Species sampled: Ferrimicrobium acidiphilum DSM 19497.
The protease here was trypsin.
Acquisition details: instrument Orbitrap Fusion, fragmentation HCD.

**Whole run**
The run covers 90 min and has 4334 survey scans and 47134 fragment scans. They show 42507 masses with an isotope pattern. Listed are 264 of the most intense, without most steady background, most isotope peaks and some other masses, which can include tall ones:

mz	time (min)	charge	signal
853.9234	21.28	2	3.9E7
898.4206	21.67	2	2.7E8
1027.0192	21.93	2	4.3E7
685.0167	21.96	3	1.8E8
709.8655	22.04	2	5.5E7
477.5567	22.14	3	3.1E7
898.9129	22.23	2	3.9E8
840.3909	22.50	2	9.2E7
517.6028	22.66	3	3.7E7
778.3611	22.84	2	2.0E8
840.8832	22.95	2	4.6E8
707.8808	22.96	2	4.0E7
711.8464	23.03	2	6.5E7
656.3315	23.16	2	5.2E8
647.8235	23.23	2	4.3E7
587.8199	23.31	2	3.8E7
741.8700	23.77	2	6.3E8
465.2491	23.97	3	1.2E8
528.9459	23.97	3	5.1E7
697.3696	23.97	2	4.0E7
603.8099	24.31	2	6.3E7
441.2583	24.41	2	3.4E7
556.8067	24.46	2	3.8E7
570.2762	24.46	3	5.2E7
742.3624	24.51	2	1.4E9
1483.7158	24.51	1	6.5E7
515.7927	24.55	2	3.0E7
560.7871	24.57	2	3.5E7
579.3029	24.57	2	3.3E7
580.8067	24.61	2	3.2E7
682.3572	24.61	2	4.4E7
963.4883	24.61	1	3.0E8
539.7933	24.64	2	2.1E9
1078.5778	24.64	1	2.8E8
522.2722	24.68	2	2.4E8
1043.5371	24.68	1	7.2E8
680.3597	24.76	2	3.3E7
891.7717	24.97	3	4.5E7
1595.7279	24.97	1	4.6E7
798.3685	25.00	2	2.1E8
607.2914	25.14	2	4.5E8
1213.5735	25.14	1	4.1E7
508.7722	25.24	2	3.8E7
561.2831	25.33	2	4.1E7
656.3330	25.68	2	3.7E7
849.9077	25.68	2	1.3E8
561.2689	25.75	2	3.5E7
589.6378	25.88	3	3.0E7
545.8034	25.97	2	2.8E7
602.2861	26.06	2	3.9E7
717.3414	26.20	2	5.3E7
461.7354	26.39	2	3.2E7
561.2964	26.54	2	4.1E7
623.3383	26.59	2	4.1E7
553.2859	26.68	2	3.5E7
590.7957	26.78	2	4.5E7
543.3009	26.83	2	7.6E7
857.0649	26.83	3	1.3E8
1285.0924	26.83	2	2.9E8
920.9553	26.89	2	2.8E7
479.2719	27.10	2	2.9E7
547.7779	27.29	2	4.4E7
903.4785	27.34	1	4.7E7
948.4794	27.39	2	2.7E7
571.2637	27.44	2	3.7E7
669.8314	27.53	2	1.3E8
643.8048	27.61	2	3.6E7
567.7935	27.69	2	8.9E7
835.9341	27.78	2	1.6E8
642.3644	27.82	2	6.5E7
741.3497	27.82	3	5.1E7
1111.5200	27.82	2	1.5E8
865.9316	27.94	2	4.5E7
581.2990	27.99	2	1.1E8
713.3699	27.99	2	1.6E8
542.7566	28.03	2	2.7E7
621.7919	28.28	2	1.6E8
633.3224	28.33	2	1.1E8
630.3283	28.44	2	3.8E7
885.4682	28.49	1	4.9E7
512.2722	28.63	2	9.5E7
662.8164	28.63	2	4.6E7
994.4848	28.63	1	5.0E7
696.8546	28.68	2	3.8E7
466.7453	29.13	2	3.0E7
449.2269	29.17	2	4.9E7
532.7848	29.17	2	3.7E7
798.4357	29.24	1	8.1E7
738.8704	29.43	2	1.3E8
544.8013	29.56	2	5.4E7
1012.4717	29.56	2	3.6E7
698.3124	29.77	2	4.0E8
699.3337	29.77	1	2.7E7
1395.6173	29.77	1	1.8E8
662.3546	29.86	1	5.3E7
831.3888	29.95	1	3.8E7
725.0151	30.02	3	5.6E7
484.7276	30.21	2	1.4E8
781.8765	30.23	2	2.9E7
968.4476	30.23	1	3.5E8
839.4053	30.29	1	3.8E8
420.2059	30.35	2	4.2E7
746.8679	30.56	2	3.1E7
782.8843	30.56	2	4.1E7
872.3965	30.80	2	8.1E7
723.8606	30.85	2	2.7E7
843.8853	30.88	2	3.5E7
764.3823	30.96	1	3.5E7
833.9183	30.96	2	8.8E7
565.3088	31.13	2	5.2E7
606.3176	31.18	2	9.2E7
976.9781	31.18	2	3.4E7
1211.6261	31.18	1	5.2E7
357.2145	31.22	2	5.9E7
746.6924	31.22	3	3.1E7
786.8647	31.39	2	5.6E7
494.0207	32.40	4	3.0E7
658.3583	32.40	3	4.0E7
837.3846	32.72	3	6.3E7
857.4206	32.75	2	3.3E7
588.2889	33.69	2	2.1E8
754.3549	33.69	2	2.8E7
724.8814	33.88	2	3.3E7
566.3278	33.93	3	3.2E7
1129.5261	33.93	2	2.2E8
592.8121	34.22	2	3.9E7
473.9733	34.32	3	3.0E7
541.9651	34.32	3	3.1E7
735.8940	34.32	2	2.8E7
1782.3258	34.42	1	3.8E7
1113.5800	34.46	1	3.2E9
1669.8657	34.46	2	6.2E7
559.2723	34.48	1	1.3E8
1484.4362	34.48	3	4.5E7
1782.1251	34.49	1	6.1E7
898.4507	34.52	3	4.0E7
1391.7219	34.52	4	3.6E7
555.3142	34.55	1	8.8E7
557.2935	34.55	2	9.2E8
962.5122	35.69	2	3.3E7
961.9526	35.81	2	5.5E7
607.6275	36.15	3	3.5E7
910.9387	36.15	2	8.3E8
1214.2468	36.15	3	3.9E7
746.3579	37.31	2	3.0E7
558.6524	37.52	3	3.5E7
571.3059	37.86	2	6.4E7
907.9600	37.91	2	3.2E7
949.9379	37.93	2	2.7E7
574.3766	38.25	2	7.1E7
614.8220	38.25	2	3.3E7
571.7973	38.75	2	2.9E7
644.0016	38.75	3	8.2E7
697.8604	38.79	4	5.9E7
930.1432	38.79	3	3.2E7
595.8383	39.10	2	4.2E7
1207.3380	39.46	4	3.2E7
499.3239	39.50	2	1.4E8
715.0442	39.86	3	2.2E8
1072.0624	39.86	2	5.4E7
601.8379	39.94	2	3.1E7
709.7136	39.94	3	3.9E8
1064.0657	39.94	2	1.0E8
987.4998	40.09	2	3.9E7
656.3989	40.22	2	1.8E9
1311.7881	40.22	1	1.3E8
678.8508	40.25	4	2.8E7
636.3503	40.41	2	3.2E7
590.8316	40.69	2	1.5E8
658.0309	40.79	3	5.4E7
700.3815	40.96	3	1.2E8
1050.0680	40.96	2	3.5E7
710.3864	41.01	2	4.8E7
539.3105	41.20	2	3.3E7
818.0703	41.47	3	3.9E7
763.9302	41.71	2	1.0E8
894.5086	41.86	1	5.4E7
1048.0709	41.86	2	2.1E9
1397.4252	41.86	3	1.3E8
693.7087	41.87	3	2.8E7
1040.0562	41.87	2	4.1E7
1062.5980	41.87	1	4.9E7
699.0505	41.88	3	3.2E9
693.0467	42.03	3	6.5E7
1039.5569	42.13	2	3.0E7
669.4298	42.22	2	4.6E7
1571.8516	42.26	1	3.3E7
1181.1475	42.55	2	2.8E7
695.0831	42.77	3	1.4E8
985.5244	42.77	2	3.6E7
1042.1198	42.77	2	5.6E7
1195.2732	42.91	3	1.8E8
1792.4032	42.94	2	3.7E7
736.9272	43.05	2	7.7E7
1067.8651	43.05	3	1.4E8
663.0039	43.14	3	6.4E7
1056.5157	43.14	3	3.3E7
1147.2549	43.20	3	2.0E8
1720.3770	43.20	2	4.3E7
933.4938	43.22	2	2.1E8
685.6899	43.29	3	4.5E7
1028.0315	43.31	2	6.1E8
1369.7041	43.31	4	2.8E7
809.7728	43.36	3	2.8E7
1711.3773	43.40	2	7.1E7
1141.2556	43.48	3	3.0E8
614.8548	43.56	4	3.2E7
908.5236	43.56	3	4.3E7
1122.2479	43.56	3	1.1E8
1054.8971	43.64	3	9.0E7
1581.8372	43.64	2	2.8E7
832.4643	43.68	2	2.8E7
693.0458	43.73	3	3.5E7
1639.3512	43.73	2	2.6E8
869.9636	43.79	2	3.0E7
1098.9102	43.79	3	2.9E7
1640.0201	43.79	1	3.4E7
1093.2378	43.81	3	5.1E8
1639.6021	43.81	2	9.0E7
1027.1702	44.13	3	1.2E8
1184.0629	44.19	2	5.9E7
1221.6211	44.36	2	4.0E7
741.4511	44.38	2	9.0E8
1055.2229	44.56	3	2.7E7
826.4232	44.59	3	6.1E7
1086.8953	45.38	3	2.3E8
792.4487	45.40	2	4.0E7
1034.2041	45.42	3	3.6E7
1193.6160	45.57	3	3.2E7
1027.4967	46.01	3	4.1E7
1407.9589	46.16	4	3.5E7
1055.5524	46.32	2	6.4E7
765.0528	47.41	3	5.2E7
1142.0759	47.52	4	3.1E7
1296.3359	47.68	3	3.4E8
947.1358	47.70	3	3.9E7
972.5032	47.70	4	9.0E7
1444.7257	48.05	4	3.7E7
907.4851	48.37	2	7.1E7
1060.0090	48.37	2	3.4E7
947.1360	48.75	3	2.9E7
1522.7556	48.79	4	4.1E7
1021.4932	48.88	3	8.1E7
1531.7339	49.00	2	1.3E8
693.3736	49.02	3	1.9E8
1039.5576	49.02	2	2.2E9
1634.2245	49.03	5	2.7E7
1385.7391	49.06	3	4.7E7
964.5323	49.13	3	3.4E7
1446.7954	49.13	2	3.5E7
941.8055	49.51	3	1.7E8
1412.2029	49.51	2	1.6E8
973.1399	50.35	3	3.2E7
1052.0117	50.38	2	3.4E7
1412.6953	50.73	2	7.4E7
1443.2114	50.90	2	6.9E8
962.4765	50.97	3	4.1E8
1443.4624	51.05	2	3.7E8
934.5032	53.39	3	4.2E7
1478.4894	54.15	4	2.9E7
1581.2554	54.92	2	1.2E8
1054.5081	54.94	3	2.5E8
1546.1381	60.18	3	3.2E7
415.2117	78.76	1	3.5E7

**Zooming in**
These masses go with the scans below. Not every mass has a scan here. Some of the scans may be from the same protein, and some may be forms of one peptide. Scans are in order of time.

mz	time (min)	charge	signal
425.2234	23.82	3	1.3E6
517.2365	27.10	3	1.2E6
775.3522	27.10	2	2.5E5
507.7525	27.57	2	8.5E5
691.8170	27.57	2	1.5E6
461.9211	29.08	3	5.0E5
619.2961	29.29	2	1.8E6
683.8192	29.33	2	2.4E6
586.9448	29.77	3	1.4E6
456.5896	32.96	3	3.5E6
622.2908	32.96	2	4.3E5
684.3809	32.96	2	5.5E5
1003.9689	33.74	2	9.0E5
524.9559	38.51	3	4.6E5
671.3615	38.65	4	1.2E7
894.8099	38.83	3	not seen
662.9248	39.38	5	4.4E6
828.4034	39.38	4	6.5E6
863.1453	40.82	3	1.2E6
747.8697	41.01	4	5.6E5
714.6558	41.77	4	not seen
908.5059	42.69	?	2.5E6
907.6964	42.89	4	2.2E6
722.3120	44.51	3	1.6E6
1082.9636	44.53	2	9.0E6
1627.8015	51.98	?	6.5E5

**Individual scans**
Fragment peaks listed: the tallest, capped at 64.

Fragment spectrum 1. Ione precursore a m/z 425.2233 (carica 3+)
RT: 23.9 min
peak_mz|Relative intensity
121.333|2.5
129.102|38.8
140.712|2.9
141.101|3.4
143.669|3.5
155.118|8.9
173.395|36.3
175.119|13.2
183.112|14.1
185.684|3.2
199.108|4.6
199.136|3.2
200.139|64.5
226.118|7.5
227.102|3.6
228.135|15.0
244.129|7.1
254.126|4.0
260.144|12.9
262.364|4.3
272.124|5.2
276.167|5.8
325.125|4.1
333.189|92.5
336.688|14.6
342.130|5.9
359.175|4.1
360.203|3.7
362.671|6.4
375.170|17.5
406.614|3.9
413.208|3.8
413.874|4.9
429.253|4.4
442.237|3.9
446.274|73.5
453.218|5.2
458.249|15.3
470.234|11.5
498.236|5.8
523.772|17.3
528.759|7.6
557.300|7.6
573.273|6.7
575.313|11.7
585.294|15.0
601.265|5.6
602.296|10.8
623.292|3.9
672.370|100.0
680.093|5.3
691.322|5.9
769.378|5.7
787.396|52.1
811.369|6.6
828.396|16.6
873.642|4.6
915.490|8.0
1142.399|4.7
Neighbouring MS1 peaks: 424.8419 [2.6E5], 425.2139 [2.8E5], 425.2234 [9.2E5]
Top candidate: NLMKDPQ[+0.9840]IGTR
How sure: 0.99
Interpreted peaks:
y6	672.370
y3	333.189
y4	446.274
a2	200.139
y7	787.396
int MKD	375.170
y9++	523.772
b7	828.396
y8++	458.249
b2	228.135
y6++	336.688
y1	175.119
int MK	260.144
y5	575.313
b5	602.296
y8	915.490
y5-H2O	557.300
int KD	244.129
b7-NH3	811.369
int DPQ[+0.9840]	342.130
y2	276.167
y7-H2O	769.378
int PQ[+0.9840]-CO	199.108
b3	359.175
int PQ[+0.9840]	227.102

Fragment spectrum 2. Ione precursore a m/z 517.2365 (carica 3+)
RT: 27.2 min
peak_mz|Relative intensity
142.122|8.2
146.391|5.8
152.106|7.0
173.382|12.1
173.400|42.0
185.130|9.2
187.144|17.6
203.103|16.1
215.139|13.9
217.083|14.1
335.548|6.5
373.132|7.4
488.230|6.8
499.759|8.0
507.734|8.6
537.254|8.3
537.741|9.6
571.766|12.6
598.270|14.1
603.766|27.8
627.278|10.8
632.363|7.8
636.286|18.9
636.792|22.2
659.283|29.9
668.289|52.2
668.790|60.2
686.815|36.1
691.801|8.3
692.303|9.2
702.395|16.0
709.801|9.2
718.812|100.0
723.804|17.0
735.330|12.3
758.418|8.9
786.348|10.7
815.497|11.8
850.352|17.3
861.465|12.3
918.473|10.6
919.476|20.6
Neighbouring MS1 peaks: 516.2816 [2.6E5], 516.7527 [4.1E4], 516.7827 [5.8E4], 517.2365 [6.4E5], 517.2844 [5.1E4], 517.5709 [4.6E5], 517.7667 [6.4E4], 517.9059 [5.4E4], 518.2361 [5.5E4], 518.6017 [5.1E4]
Top candidate: LTEDQLDHFRM[+15.9949]E
How sure: 0.99
Interpreted peaks:
y11++	718.812
y10++ isotope	668.790
y10++	668.289
y11-CH4SO++	686.815
y10-H2O++	659.283
y9++	603.766
y10-CH4SO++ isotope	636.792
y10-CH4SO++	636.286
a2	187.144
y6	850.352
y4	598.270
b2	215.139
y9-CH4SO++	571.766
y5	735.330
y8-NH3++	537.741
y11-H2O++	709.801
y8-H2O++	537.254

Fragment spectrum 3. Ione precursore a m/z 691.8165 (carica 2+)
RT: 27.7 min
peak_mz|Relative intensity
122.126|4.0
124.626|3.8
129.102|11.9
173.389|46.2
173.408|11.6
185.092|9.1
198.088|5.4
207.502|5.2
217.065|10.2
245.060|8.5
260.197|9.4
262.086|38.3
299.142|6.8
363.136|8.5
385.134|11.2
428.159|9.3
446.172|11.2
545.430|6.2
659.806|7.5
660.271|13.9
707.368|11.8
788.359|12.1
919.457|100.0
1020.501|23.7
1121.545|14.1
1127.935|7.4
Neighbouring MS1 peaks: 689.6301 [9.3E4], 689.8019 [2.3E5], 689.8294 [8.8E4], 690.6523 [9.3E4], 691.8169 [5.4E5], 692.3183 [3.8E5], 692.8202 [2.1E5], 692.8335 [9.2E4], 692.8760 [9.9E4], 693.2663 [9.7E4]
Top candidate: M[+15.9949]NTTPDGDFQKL
How sure: 0.90
Interpreted peaks:
y8	919.457
b2	262.086
y9	1020.501
y10	1121.545
y6	707.368
b4-H2O	446.172
int PDGD	385.134
y2	260.197
b3	363.136
b2-NH3	245.060
b2-CH4SO	198.088

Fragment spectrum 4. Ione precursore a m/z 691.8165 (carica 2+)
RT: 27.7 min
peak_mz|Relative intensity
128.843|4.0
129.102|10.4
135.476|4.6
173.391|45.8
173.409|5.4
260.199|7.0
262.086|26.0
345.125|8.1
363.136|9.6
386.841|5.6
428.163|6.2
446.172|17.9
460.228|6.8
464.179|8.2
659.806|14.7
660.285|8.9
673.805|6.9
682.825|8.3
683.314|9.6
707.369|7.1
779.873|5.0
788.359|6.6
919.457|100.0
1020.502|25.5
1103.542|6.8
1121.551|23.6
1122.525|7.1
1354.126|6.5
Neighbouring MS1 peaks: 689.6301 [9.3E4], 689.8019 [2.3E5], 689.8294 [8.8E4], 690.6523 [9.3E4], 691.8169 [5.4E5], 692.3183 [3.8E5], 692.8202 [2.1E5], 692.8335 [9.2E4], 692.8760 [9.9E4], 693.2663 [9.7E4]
Same precursor as scan 3 and at about the same time. Recurring here: scan 3's b2, b3, y2, y6, y8, y9 and y10.
Top candidate: M[+15.9949]NTTPDGDFQKL
How sure: 0.90
Interpreted peaks:
y8	919.457
b2	262.086
y9	1020.502
y10	1121.551
b4-H2O	446.172
precursor-NH3++	683.314
b3	363.136
b4	464.179
b3-H2O	345.125
y6	707.369
y2	260.199
y10-H2O	1103.542
y8++	460.228

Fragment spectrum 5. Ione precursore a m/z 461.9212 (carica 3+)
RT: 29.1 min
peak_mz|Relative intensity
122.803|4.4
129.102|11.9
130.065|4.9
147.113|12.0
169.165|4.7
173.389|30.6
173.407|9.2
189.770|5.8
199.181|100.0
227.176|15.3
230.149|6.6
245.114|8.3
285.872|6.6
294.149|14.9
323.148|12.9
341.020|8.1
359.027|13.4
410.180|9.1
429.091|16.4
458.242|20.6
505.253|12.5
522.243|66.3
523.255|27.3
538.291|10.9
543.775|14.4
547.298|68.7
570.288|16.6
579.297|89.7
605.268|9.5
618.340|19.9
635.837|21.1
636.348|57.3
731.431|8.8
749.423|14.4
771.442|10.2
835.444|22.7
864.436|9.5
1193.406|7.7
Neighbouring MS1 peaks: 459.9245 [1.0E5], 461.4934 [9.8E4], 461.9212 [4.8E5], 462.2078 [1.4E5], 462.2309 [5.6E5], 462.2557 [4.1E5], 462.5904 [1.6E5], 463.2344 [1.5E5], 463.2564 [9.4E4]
Top candidate: LIAGGHSLLPMM[+15.9949]K
How sure: 0.90
Not ruled out: LIAGGHSLLPM[+15.9949]MK (confidence 0.10)
The fragments leave the site open.
Interpreted peaks (first sequence):
a2	199.181
y11++	579.297
y11-CH4SO++	547.298
y4	522.243
b7	636.348
y7	835.444
y12++	635.837
y4-CH4SO	458.242
b7-H2O	618.340
y11-H2O++	570.288
b2	227.176
y2	294.149
y10++	543.775
int AGGH	323.148
y1	147.113
y1-H2O	129.102
y7-CH4SO	771.442
y2-CH4SO	230.149

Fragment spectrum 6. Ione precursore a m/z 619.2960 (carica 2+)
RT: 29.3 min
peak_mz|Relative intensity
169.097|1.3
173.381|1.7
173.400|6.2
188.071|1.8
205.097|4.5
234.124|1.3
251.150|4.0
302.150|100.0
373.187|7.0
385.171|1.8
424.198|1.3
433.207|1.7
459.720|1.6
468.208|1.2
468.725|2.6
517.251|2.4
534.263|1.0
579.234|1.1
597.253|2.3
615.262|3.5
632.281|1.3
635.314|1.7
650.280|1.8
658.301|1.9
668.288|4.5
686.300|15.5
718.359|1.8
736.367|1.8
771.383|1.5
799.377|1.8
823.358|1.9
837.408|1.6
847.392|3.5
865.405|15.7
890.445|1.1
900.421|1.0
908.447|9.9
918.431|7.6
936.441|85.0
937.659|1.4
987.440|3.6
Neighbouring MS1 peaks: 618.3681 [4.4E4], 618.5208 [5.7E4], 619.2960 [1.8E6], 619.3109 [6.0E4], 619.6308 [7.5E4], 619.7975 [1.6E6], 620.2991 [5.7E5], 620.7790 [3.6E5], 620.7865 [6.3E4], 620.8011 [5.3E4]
Top candidate: LHPGETTEAPW
How sure: 0.99
Interpreted peaks:
y2	302.150
b9	936.441
b8	865.405
a9	908.447
b9-H2O	918.431
y3	373.187
y1	205.097
b2	251.150
y9	987.440
int PGETTE	615.262
b8-H2O	847.392
b9++	468.725
b10++	517.251
b7	736.367
int PGET	385.171
b6	635.314
b8++	433.207
a8	837.408
b9-H2O++	459.720
b8-H2O++	424.198
int AP	169.097
b5	534.263

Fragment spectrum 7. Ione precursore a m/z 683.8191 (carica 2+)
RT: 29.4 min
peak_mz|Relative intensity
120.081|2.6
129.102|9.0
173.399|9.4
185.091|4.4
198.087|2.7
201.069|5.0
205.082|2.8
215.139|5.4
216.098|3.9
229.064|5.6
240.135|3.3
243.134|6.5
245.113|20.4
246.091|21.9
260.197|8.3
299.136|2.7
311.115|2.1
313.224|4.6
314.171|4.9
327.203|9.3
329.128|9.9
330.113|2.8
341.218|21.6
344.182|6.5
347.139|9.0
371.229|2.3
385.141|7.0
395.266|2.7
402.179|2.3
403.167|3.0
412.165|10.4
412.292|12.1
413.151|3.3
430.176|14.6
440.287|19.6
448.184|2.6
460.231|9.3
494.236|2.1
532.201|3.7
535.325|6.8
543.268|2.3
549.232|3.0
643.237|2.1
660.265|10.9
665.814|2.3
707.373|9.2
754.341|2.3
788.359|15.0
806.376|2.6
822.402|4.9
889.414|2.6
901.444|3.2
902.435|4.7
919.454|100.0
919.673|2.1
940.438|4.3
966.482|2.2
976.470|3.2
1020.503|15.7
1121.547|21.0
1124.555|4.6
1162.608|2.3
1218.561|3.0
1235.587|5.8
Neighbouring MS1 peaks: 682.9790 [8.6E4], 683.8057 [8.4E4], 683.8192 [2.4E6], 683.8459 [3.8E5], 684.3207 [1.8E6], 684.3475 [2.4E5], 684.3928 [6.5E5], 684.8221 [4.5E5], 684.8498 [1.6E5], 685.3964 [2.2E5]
Compared with scan 3, the neutral mass is about 15.99 Da lighter. Recurring here: scan 3's y2, y6, y8, y9 and y10. Moved by the same mass: that scan's b2 to 246.091, b3 to 347.139.
Top candidate: MNTTPDGDFQKL
How sure: 0.99
Interpreted peaks:
y8	919.454
b2	246.091
y10	1121.547
y9	1020.503
b4-H2O	430.176
b6	660.265
b3-H2O	329.128
y8++	460.231
y6	707.373
b3	347.139
y2	260.197
y4	535.325
y11	1235.587
b2-NH3	229.064
y7	822.402
y8-NH3	902.435
int NT	216.098
int PDGDF	532.201
y8-H2O	901.444
y11-NH3	1218.561
b3-NH3	330.113
int NT-H2O	198.087
b4	448.184
immonium F	120.081
y3-NH3	371.229
b6-NH3	643.237

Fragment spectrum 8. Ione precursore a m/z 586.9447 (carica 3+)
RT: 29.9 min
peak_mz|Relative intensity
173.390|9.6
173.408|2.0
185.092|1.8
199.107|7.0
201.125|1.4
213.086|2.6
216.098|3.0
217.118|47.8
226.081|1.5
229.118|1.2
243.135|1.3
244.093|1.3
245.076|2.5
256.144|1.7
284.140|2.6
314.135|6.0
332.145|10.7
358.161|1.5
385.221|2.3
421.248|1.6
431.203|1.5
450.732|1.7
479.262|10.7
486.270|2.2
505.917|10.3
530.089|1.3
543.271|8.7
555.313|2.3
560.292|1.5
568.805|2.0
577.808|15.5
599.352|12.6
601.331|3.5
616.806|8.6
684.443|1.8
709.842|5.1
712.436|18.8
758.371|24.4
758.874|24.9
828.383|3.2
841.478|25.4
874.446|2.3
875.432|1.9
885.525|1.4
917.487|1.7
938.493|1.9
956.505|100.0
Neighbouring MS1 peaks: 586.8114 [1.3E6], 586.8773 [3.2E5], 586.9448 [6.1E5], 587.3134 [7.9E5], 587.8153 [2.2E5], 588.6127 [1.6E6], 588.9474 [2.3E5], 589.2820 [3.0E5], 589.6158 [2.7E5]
Top candidate: NEPWFPGDEQVERR
How sure: 0.90
Interpreted peaks:
y12++ isotope	758.874
y12++	758.371
y12+++	505.917
y9++	543.271
y10++	616.806
y11++	709.842
a2	216.098
b2-H2O	226.081
b2	244.093

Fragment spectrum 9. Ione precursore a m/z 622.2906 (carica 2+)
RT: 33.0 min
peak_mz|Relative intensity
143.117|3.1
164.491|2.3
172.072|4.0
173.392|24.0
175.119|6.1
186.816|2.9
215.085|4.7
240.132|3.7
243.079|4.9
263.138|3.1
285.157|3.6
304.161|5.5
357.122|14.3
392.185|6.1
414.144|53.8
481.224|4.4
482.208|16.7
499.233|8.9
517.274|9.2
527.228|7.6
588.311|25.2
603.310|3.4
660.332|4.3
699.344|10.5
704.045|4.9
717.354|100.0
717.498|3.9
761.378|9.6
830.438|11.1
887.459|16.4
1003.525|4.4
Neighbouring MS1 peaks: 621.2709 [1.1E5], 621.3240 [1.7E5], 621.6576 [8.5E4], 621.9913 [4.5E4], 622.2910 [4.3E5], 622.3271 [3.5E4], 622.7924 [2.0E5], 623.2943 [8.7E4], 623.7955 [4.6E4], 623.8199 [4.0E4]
Top candidate: C[+39.9949]VNGIEANVER
How sure: 0.75
Interpreted peaks:
y6	717.354
b4	414.144
y5	588.311
y8	887.459
b3	357.122
y7	830.438
y6-H2O	699.344
y4	517.274
a5	499.233
b5	527.228
y1	175.119
y2	304.161
b2	243.079
a2	215.085
int NG	172.072
int NGI	285.157

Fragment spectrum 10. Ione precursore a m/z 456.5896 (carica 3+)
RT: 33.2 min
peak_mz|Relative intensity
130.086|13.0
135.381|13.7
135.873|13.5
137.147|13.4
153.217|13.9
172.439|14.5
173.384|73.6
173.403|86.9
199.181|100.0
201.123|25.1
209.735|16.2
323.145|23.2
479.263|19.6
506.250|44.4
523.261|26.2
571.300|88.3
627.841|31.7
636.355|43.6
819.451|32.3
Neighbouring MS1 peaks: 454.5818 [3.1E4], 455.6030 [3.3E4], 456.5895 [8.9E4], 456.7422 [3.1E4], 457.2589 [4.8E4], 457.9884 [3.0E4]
Relative to scan 5, this peptide measures about 15.99 Da lighter. The peaks in common include scan 5's b7. Shifted by that mass, divided by the ion's charge: that scan's y4 to 506.250, y7 to 819.451, y11++ to 571.300, y12++ to 627.841.
Top candidate: LIAGGHSLLPMMK
How sure: 0.90
Interpreted peaks:
a2	199.181
y11++	571.300
y4	506.250
b7	636.355
y7	819.451
y12++	627.841
int SL	201.123
y1-NH3	130.086

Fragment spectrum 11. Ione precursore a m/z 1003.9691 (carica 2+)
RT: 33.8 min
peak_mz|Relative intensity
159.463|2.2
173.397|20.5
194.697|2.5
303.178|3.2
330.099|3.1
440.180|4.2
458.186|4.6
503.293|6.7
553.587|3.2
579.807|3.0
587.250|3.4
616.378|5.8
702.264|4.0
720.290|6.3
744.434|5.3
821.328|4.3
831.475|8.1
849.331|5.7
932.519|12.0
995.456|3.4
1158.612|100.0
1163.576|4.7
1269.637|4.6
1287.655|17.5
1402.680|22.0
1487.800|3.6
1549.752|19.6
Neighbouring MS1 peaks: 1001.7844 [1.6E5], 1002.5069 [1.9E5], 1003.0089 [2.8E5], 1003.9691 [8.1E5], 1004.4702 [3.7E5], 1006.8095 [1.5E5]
Top candidate: VGDGEFDEPETSGALSLAGR
How sure: 0.99
Interpreted peaks:
y12	1158.612
y14	1402.680
y15	1549.752
y13	1287.655
y10	932.519
y9	831.475
y5	503.293
b7	720.290
y6	616.378
b8	849.331
y8	744.434
y13-H2O	1269.637
b5	458.186
a8	821.328
b5-H2O	440.180
b7-H2O	702.264
b6-H2O	587.250
precursor-NH3++	995.456
y3	303.178
y12++	579.807

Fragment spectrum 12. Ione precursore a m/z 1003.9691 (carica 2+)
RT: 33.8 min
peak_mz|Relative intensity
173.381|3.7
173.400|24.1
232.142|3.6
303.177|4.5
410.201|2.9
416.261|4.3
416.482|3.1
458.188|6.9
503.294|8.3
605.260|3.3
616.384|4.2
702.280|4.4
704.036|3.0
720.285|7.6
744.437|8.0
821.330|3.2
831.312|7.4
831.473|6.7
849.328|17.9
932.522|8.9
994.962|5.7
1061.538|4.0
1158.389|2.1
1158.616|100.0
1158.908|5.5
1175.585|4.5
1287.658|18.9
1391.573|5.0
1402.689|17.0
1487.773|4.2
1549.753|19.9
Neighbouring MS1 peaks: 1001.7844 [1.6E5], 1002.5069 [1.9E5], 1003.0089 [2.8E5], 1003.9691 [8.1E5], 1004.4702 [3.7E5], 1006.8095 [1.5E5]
Same precursor as scan 11 and at about the same time. The peaks in common include scan 11's y6, y8, y9, y10, y12, y13, y14 and y15.
Top candidate: VGDGEFDEPETSGALSLAGR
How sure: 0.99
Interpreted peaks:
y12	1158.616
y15	1549.753
y13	1287.658
b8	849.328
y14	1402.689
y10	932.522
y5	503.294
y8	744.437
b7	720.285
b8-H2O	831.312
b5	458.188
y9	831.473
precursor-H2O++	994.962
b14	1391.573
y3	303.177
b7-H2O	702.280
y4	416.261
y6	616.384
y2	232.142
b6	605.260
a8	821.330

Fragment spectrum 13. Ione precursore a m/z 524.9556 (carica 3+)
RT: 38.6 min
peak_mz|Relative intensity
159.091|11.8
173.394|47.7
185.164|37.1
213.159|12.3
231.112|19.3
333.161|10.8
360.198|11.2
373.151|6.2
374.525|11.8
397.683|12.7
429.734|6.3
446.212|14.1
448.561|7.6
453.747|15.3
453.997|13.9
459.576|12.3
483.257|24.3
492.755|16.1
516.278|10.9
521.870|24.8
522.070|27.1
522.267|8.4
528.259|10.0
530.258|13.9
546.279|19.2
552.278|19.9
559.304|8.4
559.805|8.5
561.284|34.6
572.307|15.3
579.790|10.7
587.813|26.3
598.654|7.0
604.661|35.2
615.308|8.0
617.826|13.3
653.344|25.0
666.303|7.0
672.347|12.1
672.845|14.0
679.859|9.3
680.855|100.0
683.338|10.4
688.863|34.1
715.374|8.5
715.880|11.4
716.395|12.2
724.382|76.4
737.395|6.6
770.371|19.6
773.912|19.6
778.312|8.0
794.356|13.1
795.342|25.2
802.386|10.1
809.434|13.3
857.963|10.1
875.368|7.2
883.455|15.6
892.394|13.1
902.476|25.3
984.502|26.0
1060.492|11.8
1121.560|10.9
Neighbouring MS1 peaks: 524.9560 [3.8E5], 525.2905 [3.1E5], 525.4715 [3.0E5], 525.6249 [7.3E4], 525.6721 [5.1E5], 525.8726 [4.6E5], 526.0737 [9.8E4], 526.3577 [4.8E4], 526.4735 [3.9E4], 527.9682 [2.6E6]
Top candidate: VIWGSKWDELLAR
How sure: 0.99
Interpreted peaks:
y11++	680.855
a2	185.164
y10++	587.813
y7	902.476
y11-NH3++ isotope	672.845
b2	213.159
y6	716.395
y11-NH3++	672.347
immonium W	159.091
y9++ isotope	559.805
y9++	559.304
y12++	737.395
Probable second peptide in the scan: QFNGVHEPPAVAAALHTLSHWNAR (5+), giving y3 360.198, y4 546.279, y5 683.338, y6 770.371, y7 883.455, y8 984.502, y9 1121.560

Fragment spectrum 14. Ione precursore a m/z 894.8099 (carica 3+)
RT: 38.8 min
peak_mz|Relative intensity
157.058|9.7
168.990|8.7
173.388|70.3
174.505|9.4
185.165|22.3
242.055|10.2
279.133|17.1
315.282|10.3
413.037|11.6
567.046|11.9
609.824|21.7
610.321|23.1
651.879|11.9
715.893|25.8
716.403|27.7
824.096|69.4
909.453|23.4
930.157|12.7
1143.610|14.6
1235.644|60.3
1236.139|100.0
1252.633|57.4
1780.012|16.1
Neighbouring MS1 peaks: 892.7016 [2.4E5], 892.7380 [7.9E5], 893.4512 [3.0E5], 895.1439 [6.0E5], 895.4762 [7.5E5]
Top candidate: LVPDQIRPFVHQPFVSLGTDGFGR
How sure: 0.60
Interpreted peaks:
y22++ isotope	1236.139
y22+++	824.096
y22++	1235.644
y12	1252.633
b12++	715.893
y9	909.453
a2	185.165
b21-H2O++	1143.610
b11++	651.879

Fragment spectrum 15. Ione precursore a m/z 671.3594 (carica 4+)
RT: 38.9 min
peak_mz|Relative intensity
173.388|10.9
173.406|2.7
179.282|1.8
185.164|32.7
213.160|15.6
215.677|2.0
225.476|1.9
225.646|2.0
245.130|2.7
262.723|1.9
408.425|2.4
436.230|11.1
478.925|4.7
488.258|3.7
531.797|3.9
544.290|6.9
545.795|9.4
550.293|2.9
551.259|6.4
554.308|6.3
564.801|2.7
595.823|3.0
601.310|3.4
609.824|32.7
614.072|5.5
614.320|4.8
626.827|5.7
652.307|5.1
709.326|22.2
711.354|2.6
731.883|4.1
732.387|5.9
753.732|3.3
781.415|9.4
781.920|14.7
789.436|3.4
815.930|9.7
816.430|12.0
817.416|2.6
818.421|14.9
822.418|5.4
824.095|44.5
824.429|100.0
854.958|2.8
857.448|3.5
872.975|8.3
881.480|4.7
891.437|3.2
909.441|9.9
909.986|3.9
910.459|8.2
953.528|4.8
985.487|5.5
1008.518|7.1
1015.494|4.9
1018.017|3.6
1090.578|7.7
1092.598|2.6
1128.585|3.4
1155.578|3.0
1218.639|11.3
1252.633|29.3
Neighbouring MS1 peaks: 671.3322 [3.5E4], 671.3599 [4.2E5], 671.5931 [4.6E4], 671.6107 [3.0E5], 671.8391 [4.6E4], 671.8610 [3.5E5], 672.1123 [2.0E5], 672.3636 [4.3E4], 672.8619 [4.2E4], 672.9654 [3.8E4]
Top candidate: LVPDQIRPFVHQPFVSLGTDGFGR
How sure: 0.90
Interpreted peaks:
y22+++ isotope	824.429
y22+++	824.095
a2	185.164
y12	1252.633
y7	709.326
b2	213.160
y4	436.230
y9	909.441
y10	1008.518
y5	551.259
y12++	626.827
y8	822.418
y6	652.307
y9-H2O	891.437
y11	1155.578

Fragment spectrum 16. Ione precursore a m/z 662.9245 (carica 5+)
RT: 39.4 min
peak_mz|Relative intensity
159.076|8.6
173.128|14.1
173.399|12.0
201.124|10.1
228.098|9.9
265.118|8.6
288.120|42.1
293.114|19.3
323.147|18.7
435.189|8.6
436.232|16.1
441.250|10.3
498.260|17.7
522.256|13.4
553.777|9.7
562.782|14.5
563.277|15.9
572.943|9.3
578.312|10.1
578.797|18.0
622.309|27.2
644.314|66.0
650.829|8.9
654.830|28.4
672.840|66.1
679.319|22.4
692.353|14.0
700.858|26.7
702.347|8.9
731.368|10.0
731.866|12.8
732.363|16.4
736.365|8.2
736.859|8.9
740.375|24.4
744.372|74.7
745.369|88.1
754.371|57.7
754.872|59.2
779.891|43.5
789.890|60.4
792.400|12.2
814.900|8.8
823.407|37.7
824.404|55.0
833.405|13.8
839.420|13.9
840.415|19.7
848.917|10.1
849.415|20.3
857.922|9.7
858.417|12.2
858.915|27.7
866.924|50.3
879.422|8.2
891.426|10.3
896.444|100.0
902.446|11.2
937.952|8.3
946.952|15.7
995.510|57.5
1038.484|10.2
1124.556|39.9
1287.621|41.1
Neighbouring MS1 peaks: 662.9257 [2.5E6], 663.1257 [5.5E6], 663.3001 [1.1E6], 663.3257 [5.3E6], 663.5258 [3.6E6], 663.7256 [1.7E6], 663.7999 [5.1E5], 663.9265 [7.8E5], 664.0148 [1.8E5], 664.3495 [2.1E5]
Top candidate: ANHLADGIGGHLSTYASSASLYEVGFNHFFK
How sure: 0.99
Interpreted peaks:
y7	896.444
b15-H2O++	745.369
y12++	744.372
b14++	672.840
y10++	644.314
b16++	789.890
b15++ isotope	754.872
b15++	754.371
y8	995.510
b17-H2O++	824.404
y15++	866.924
y13++	779.891
y10	1287.621
y9	1124.556
y14++	823.407
b13++	622.309
y11++	700.858
b7	679.319
y23+++	840.415
int YE	293.114
b3	323.147
b12++	578.797
y8++	498.260
b4	436.232
b20-H2O++	946.952
y9++	562.782
int LS-CO	173.128
y5	692.353
y6	839.420
b17++	833.405
b11++	522.256
y15-NH3++	858.417
b8	792.400
y16++	902.446
y3	441.250
y4	578.312
int LS	201.124
y15-H2O++	857.922
y9-H2O++	553.777
y14-NH3++	814.900
int AS	159.076
int TY	265.118
y7-NH3	879.422

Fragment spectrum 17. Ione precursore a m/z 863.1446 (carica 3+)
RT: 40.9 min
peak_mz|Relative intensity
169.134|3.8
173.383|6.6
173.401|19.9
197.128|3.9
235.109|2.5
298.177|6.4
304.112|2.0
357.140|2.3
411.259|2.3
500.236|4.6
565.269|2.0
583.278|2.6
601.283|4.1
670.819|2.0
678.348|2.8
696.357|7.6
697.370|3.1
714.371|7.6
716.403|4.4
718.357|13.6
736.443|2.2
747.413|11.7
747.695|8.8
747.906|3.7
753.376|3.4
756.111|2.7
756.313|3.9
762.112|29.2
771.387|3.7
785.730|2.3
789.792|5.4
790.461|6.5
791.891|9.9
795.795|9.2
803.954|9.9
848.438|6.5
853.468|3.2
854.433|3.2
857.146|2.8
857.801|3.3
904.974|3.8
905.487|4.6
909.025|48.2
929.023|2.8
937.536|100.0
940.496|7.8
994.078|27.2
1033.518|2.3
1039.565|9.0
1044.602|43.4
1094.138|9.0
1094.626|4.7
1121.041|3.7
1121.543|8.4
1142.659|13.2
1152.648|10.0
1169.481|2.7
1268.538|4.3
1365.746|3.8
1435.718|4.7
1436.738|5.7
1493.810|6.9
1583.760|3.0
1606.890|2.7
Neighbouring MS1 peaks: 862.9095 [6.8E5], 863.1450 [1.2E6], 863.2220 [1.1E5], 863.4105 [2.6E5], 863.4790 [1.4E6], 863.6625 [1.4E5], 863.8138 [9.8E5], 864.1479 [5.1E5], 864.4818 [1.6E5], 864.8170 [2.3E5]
Top candidate: SDTPVTLGPIIGANVIVSHGLSVGQR
How sure: 0.99
Interpreted peaks:
y19++	937.536
y18++	909.025
y21++	1044.602
y23+++	762.112
y20++	994.078
y23++	1142.659
y15++	747.413
y11	1152.648
y16++	803.954
y24+++	795.795
y22++	1094.138
y10	1039.565
y9	940.496
b7	714.371
b7-H2O	696.357
y15	1493.810
int TPV	298.177
b5	500.236
y7	716.403
b6	601.283
int PV	197.128
int PV-CO	169.134
y13	1365.746
b8	771.387
b8-H2O	753.376
y8	853.468
y19-NH3++	929.023
precursor-H2O+++	857.146
y16	1606.890
b6-H2O	583.278
int PVTL	411.259
b3	304.112

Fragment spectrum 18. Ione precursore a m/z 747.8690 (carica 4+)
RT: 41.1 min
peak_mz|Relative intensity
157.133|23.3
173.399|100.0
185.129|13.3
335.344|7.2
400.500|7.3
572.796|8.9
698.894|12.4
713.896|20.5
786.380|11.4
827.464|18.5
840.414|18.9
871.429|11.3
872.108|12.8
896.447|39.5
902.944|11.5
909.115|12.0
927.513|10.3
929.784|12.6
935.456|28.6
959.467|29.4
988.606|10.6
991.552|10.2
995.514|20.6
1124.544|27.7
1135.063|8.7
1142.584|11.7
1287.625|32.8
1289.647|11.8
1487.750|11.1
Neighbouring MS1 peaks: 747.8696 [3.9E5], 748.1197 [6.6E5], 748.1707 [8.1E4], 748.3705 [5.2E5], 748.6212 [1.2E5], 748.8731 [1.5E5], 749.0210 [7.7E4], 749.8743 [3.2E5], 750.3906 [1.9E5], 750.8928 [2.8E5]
Relative to scan 16, the neutral mass is about 322.14 Da lighter. Recurring here: scan 16's y7, y8, y9, y10 and y23+++.
Top candidate: LADGIGGHLSTYASSASLYEVGFNHFFK
How sure: 0.90
Interpreted peaks:
y7	896.447
y10	1287.625
y26+++	935.456
y9	1124.544
a2	157.133
y8	995.514
y23+++	840.414
b2	185.129
y12	1487.750

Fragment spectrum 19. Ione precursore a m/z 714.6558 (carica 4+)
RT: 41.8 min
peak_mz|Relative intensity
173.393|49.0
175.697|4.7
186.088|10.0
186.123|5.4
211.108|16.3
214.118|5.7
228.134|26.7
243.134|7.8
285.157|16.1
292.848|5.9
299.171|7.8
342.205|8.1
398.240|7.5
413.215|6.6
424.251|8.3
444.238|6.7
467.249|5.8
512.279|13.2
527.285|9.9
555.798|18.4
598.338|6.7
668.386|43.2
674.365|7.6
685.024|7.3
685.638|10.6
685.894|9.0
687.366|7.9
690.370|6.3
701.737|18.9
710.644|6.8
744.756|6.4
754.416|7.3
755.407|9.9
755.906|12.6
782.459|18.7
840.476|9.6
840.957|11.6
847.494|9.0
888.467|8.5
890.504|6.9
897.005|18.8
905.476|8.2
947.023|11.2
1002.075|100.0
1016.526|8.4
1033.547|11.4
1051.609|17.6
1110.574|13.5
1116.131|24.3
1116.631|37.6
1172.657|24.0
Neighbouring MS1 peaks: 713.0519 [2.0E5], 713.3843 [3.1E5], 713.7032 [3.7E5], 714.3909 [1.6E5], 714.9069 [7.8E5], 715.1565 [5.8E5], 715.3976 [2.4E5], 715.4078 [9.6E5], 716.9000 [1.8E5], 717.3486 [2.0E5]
Top candidate: VQANVIEVPILAVHSLTSHPYVIVEK
How sure: 0.90
Interpreted peaks:
y18++	1002.075
y18+++	668.386
y20++ isotope	1116.631
b2	228.134
y20++	1116.131
y21++	1172.657
y16++	897.005
y19++	1051.609
b2-NH3	211.108
int ANV	285.157
b5	512.279
y13++ isotope	755.906
int AN	186.088
y9-H2O++	527.285
y13++	755.407
y7	847.494
y7++	424.251
int VIE	342.205
int IE	243.134
b3	299.171
int ANVI	398.240
b7	754.416
y16+++	598.338
b4	413.215
int NV	214.118
int NV-CO	186.123

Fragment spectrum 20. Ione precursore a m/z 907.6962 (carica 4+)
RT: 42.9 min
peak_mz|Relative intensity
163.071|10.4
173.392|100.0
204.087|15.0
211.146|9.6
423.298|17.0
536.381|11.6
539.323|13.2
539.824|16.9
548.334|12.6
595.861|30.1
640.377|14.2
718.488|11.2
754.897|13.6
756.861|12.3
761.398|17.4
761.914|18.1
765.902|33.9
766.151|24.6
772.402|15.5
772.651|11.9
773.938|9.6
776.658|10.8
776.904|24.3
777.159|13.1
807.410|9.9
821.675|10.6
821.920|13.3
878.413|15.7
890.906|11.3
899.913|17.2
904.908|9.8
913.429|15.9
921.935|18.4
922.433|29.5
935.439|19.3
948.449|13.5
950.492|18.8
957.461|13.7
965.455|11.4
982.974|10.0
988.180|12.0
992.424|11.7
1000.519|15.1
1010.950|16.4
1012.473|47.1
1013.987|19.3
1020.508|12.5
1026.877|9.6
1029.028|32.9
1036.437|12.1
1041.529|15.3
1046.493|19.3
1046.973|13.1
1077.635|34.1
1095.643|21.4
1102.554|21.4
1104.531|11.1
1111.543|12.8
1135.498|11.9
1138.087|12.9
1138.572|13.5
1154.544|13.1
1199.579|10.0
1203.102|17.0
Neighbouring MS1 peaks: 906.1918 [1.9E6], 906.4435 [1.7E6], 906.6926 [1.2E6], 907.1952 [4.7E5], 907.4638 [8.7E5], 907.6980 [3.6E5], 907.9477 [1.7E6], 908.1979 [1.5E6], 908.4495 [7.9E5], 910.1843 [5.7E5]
Top candidate: LYGGSAGSITASSAEAFGTGEVLAQAVQATHSFNQAK via the M+1 peak
How sure: 0.35
Not ruled out: LYGGSAGSITASSAEAFGTGEVLAQAVQATHSFN[+0.9840]QAK (confidence 0.10); GAQIYAYLVGFGTGNDAHHVSAPEPSGLGAERVMR (confidence 0.05)
Interpreted peaks (first sequence):
y20++	1029.028
y21++	1102.554
y19++	1000.519
y22++	1138.087
y20-NH3++	1020.508
y15++	807.410

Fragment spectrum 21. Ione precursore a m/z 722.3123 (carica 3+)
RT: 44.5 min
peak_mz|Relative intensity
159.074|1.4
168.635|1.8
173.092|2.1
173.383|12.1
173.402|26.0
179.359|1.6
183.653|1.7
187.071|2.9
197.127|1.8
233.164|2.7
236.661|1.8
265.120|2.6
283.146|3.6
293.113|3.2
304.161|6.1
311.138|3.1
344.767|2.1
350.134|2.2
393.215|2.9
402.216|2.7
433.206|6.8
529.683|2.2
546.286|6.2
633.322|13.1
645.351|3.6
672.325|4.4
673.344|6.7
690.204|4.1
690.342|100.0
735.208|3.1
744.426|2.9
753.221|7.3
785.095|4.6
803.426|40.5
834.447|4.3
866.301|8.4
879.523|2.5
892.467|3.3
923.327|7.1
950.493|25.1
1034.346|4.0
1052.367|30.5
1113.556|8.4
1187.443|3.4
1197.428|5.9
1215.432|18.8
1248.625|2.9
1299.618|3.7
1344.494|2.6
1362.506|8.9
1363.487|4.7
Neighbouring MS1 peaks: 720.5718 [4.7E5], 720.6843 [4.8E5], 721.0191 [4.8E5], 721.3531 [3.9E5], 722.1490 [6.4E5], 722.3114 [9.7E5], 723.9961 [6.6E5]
Top candidate: YEDDDDIGEYFLGSIEER
How sure: 0.99
Interpreted peaks:
y6	690.342
y7	803.426
b9	1052.367
y8	950.493
b10	1215.432
y5	633.322
b11	1362.506
b7	866.301
y9	1113.556
b6	753.221
b8	923.327
y3	433.206
y4	546.286
y2	304.161
b10-H2O	1197.428
y6-H2O	672.325
y11	1299.618
int YF-CO	283.146
a10	1187.443
b2	293.113
b6-H2O	735.208
int YF	311.138
y7-H2O++	393.215
int GE	187.071
y7++	402.216
b11-H2O	1344.494
a2	265.120
int GEY	350.134

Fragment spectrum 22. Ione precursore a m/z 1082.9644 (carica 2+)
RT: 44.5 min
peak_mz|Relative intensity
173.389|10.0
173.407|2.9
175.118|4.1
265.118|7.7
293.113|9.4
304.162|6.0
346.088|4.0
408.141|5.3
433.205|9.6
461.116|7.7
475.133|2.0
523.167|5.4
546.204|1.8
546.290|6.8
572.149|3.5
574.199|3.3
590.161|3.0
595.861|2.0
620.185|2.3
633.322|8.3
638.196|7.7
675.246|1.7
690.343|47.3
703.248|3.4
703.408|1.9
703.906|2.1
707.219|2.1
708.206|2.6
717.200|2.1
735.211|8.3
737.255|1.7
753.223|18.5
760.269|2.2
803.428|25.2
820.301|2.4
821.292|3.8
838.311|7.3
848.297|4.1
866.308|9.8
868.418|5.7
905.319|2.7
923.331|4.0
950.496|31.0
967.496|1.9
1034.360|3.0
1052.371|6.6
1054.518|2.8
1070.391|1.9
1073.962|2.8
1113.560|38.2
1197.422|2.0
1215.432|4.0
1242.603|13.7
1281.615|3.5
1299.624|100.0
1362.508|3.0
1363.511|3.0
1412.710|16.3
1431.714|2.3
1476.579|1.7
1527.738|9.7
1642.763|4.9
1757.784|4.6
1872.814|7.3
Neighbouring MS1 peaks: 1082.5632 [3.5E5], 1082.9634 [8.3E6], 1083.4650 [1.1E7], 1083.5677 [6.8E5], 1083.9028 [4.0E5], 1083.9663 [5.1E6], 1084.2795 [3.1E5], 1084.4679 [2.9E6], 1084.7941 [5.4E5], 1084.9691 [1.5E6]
The same neutral mass as scan 21, in a different charge state and at about the same time. Shared peaks include scan 21's y3, y4, y5, y6, y7, y8, y9 and y11.
Top candidate: YEDDDDIGEYFLGSIEER
How sure: 0.99
Interpreted peaks:
y11	1299.624
y6	690.343
y9	1113.560
y8	950.496
y7	803.428
b6	753.223
y12	1412.710
y10	1242.603
b7	866.308
y13	1527.738
y3	433.205
b2	293.113
b6-H2O	735.211
y5	633.322
a2	265.118
int DDDD	461.116
b5	638.196
a7	838.311
y16	1872.814
y4	546.290
b9	1052.371
y2	304.162
b4	523.167
b3	408.141
y14	1642.763
y15	1757.784
y1	175.118
b7-H2O	848.297
b8	923.331
int DDD	346.088
b10	1215.432
y11-H2O	1281.615
b9-H2O	1034.360
b11 isotope	1363.511
b11	1362.508
precursor-H2O++	1073.962
b8-H2O	905.319
b5-H2O	620.185
int EDDD	475.133
b10-H2O	1197.422

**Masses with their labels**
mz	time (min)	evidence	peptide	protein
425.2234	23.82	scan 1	NLMKDPQ[+0.9840]IGTR	aceE
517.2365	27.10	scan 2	LTEDQLDHFRM[+15.9949]E	aceE
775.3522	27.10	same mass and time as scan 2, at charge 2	LTEDQLDHFRM[+15.9949]E	aceE
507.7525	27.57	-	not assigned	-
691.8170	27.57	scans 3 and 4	M[+15.9949]NTTPDGDFQKL	aceE
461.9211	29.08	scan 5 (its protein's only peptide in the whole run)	LIAGGHSLLPMM[+15.9949]K (site uncertain)	cutM2 (rests on one peptide)
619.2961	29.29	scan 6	LHPGETTEAPW	aceE
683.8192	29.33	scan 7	MNTTPDGDFQKL	aceE
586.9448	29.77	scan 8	NEPWFPGDEQVERR	aceE
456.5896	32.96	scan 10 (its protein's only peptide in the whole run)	LIAGGHSLLPMMK	cutM2 (rests on one peptide)
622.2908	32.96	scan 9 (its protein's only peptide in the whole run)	C[+39.9949]VNGIEANVER (uncertain)	fumC, if the peptide is right (rests on one peptide)
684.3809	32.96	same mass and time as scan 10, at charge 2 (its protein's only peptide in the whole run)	LIAGGHSLLPMMK	cutM2 (rests on one peptide)
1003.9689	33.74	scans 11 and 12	VGDGEFDEPETSGALSLAGR	aceE
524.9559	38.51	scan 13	VIWGSKWDELLAR	aceE
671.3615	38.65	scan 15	LVPDQIRPFVHQPFVSLGTDGFGR	aceE
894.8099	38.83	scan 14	LVPDQIRPFVHQPFVSLGTDGFGR (uncertain)	aceE, if the peptide is right
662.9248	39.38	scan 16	ANHLADGIGGHLSTYASSASLYEVGFNHFFK	aceE
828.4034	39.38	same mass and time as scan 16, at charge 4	ANHLADGIGGHLSTYASSASLYEVGFNHFFK	aceE
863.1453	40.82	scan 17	SDTPVTLGPIIGANVIVSHGLSVGQR	macA
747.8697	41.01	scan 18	LADGIGGHLSTYASSASLYEVGFNHFFK	aceE
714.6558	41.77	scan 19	VQANVIEVPILAVHSLTSHPYVIVEK	macA
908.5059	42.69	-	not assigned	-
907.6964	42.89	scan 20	LYGGSAGSITASSAEAFGTGEVLAQAVQATHSFNQAK via the M+1 peak (only a guess)	Leucine-binding protein domain-containing protein (A0A0D8FYA6), if the peptide is right
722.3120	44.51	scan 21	YEDDDDIGEYFLGSIEER	greA
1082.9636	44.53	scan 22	YEDDDDIGEYFLGSIEER	greA
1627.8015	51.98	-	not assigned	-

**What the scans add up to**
- Scans 1, 2, 3, 4, 6, 7, 8, 11, 12, 13, 15, 16 and 18: 10 peptides of Pyruvate dehydrogenase E1 component (aceE, A0A0D8FY29). These scans cover residues 121-134, 150-180, 211-222, 282-301, 346-358, 368-379, 562-572, 854-864 and 885-908 of its 963 residues. Scan 14 may belong here too.
- Scans 17 and 19: 2 peptides of Macrolide export protein MacA (macA, A0A0D8FQC7). These scans cover residues 278-303 and 308-333 of its 368 residues.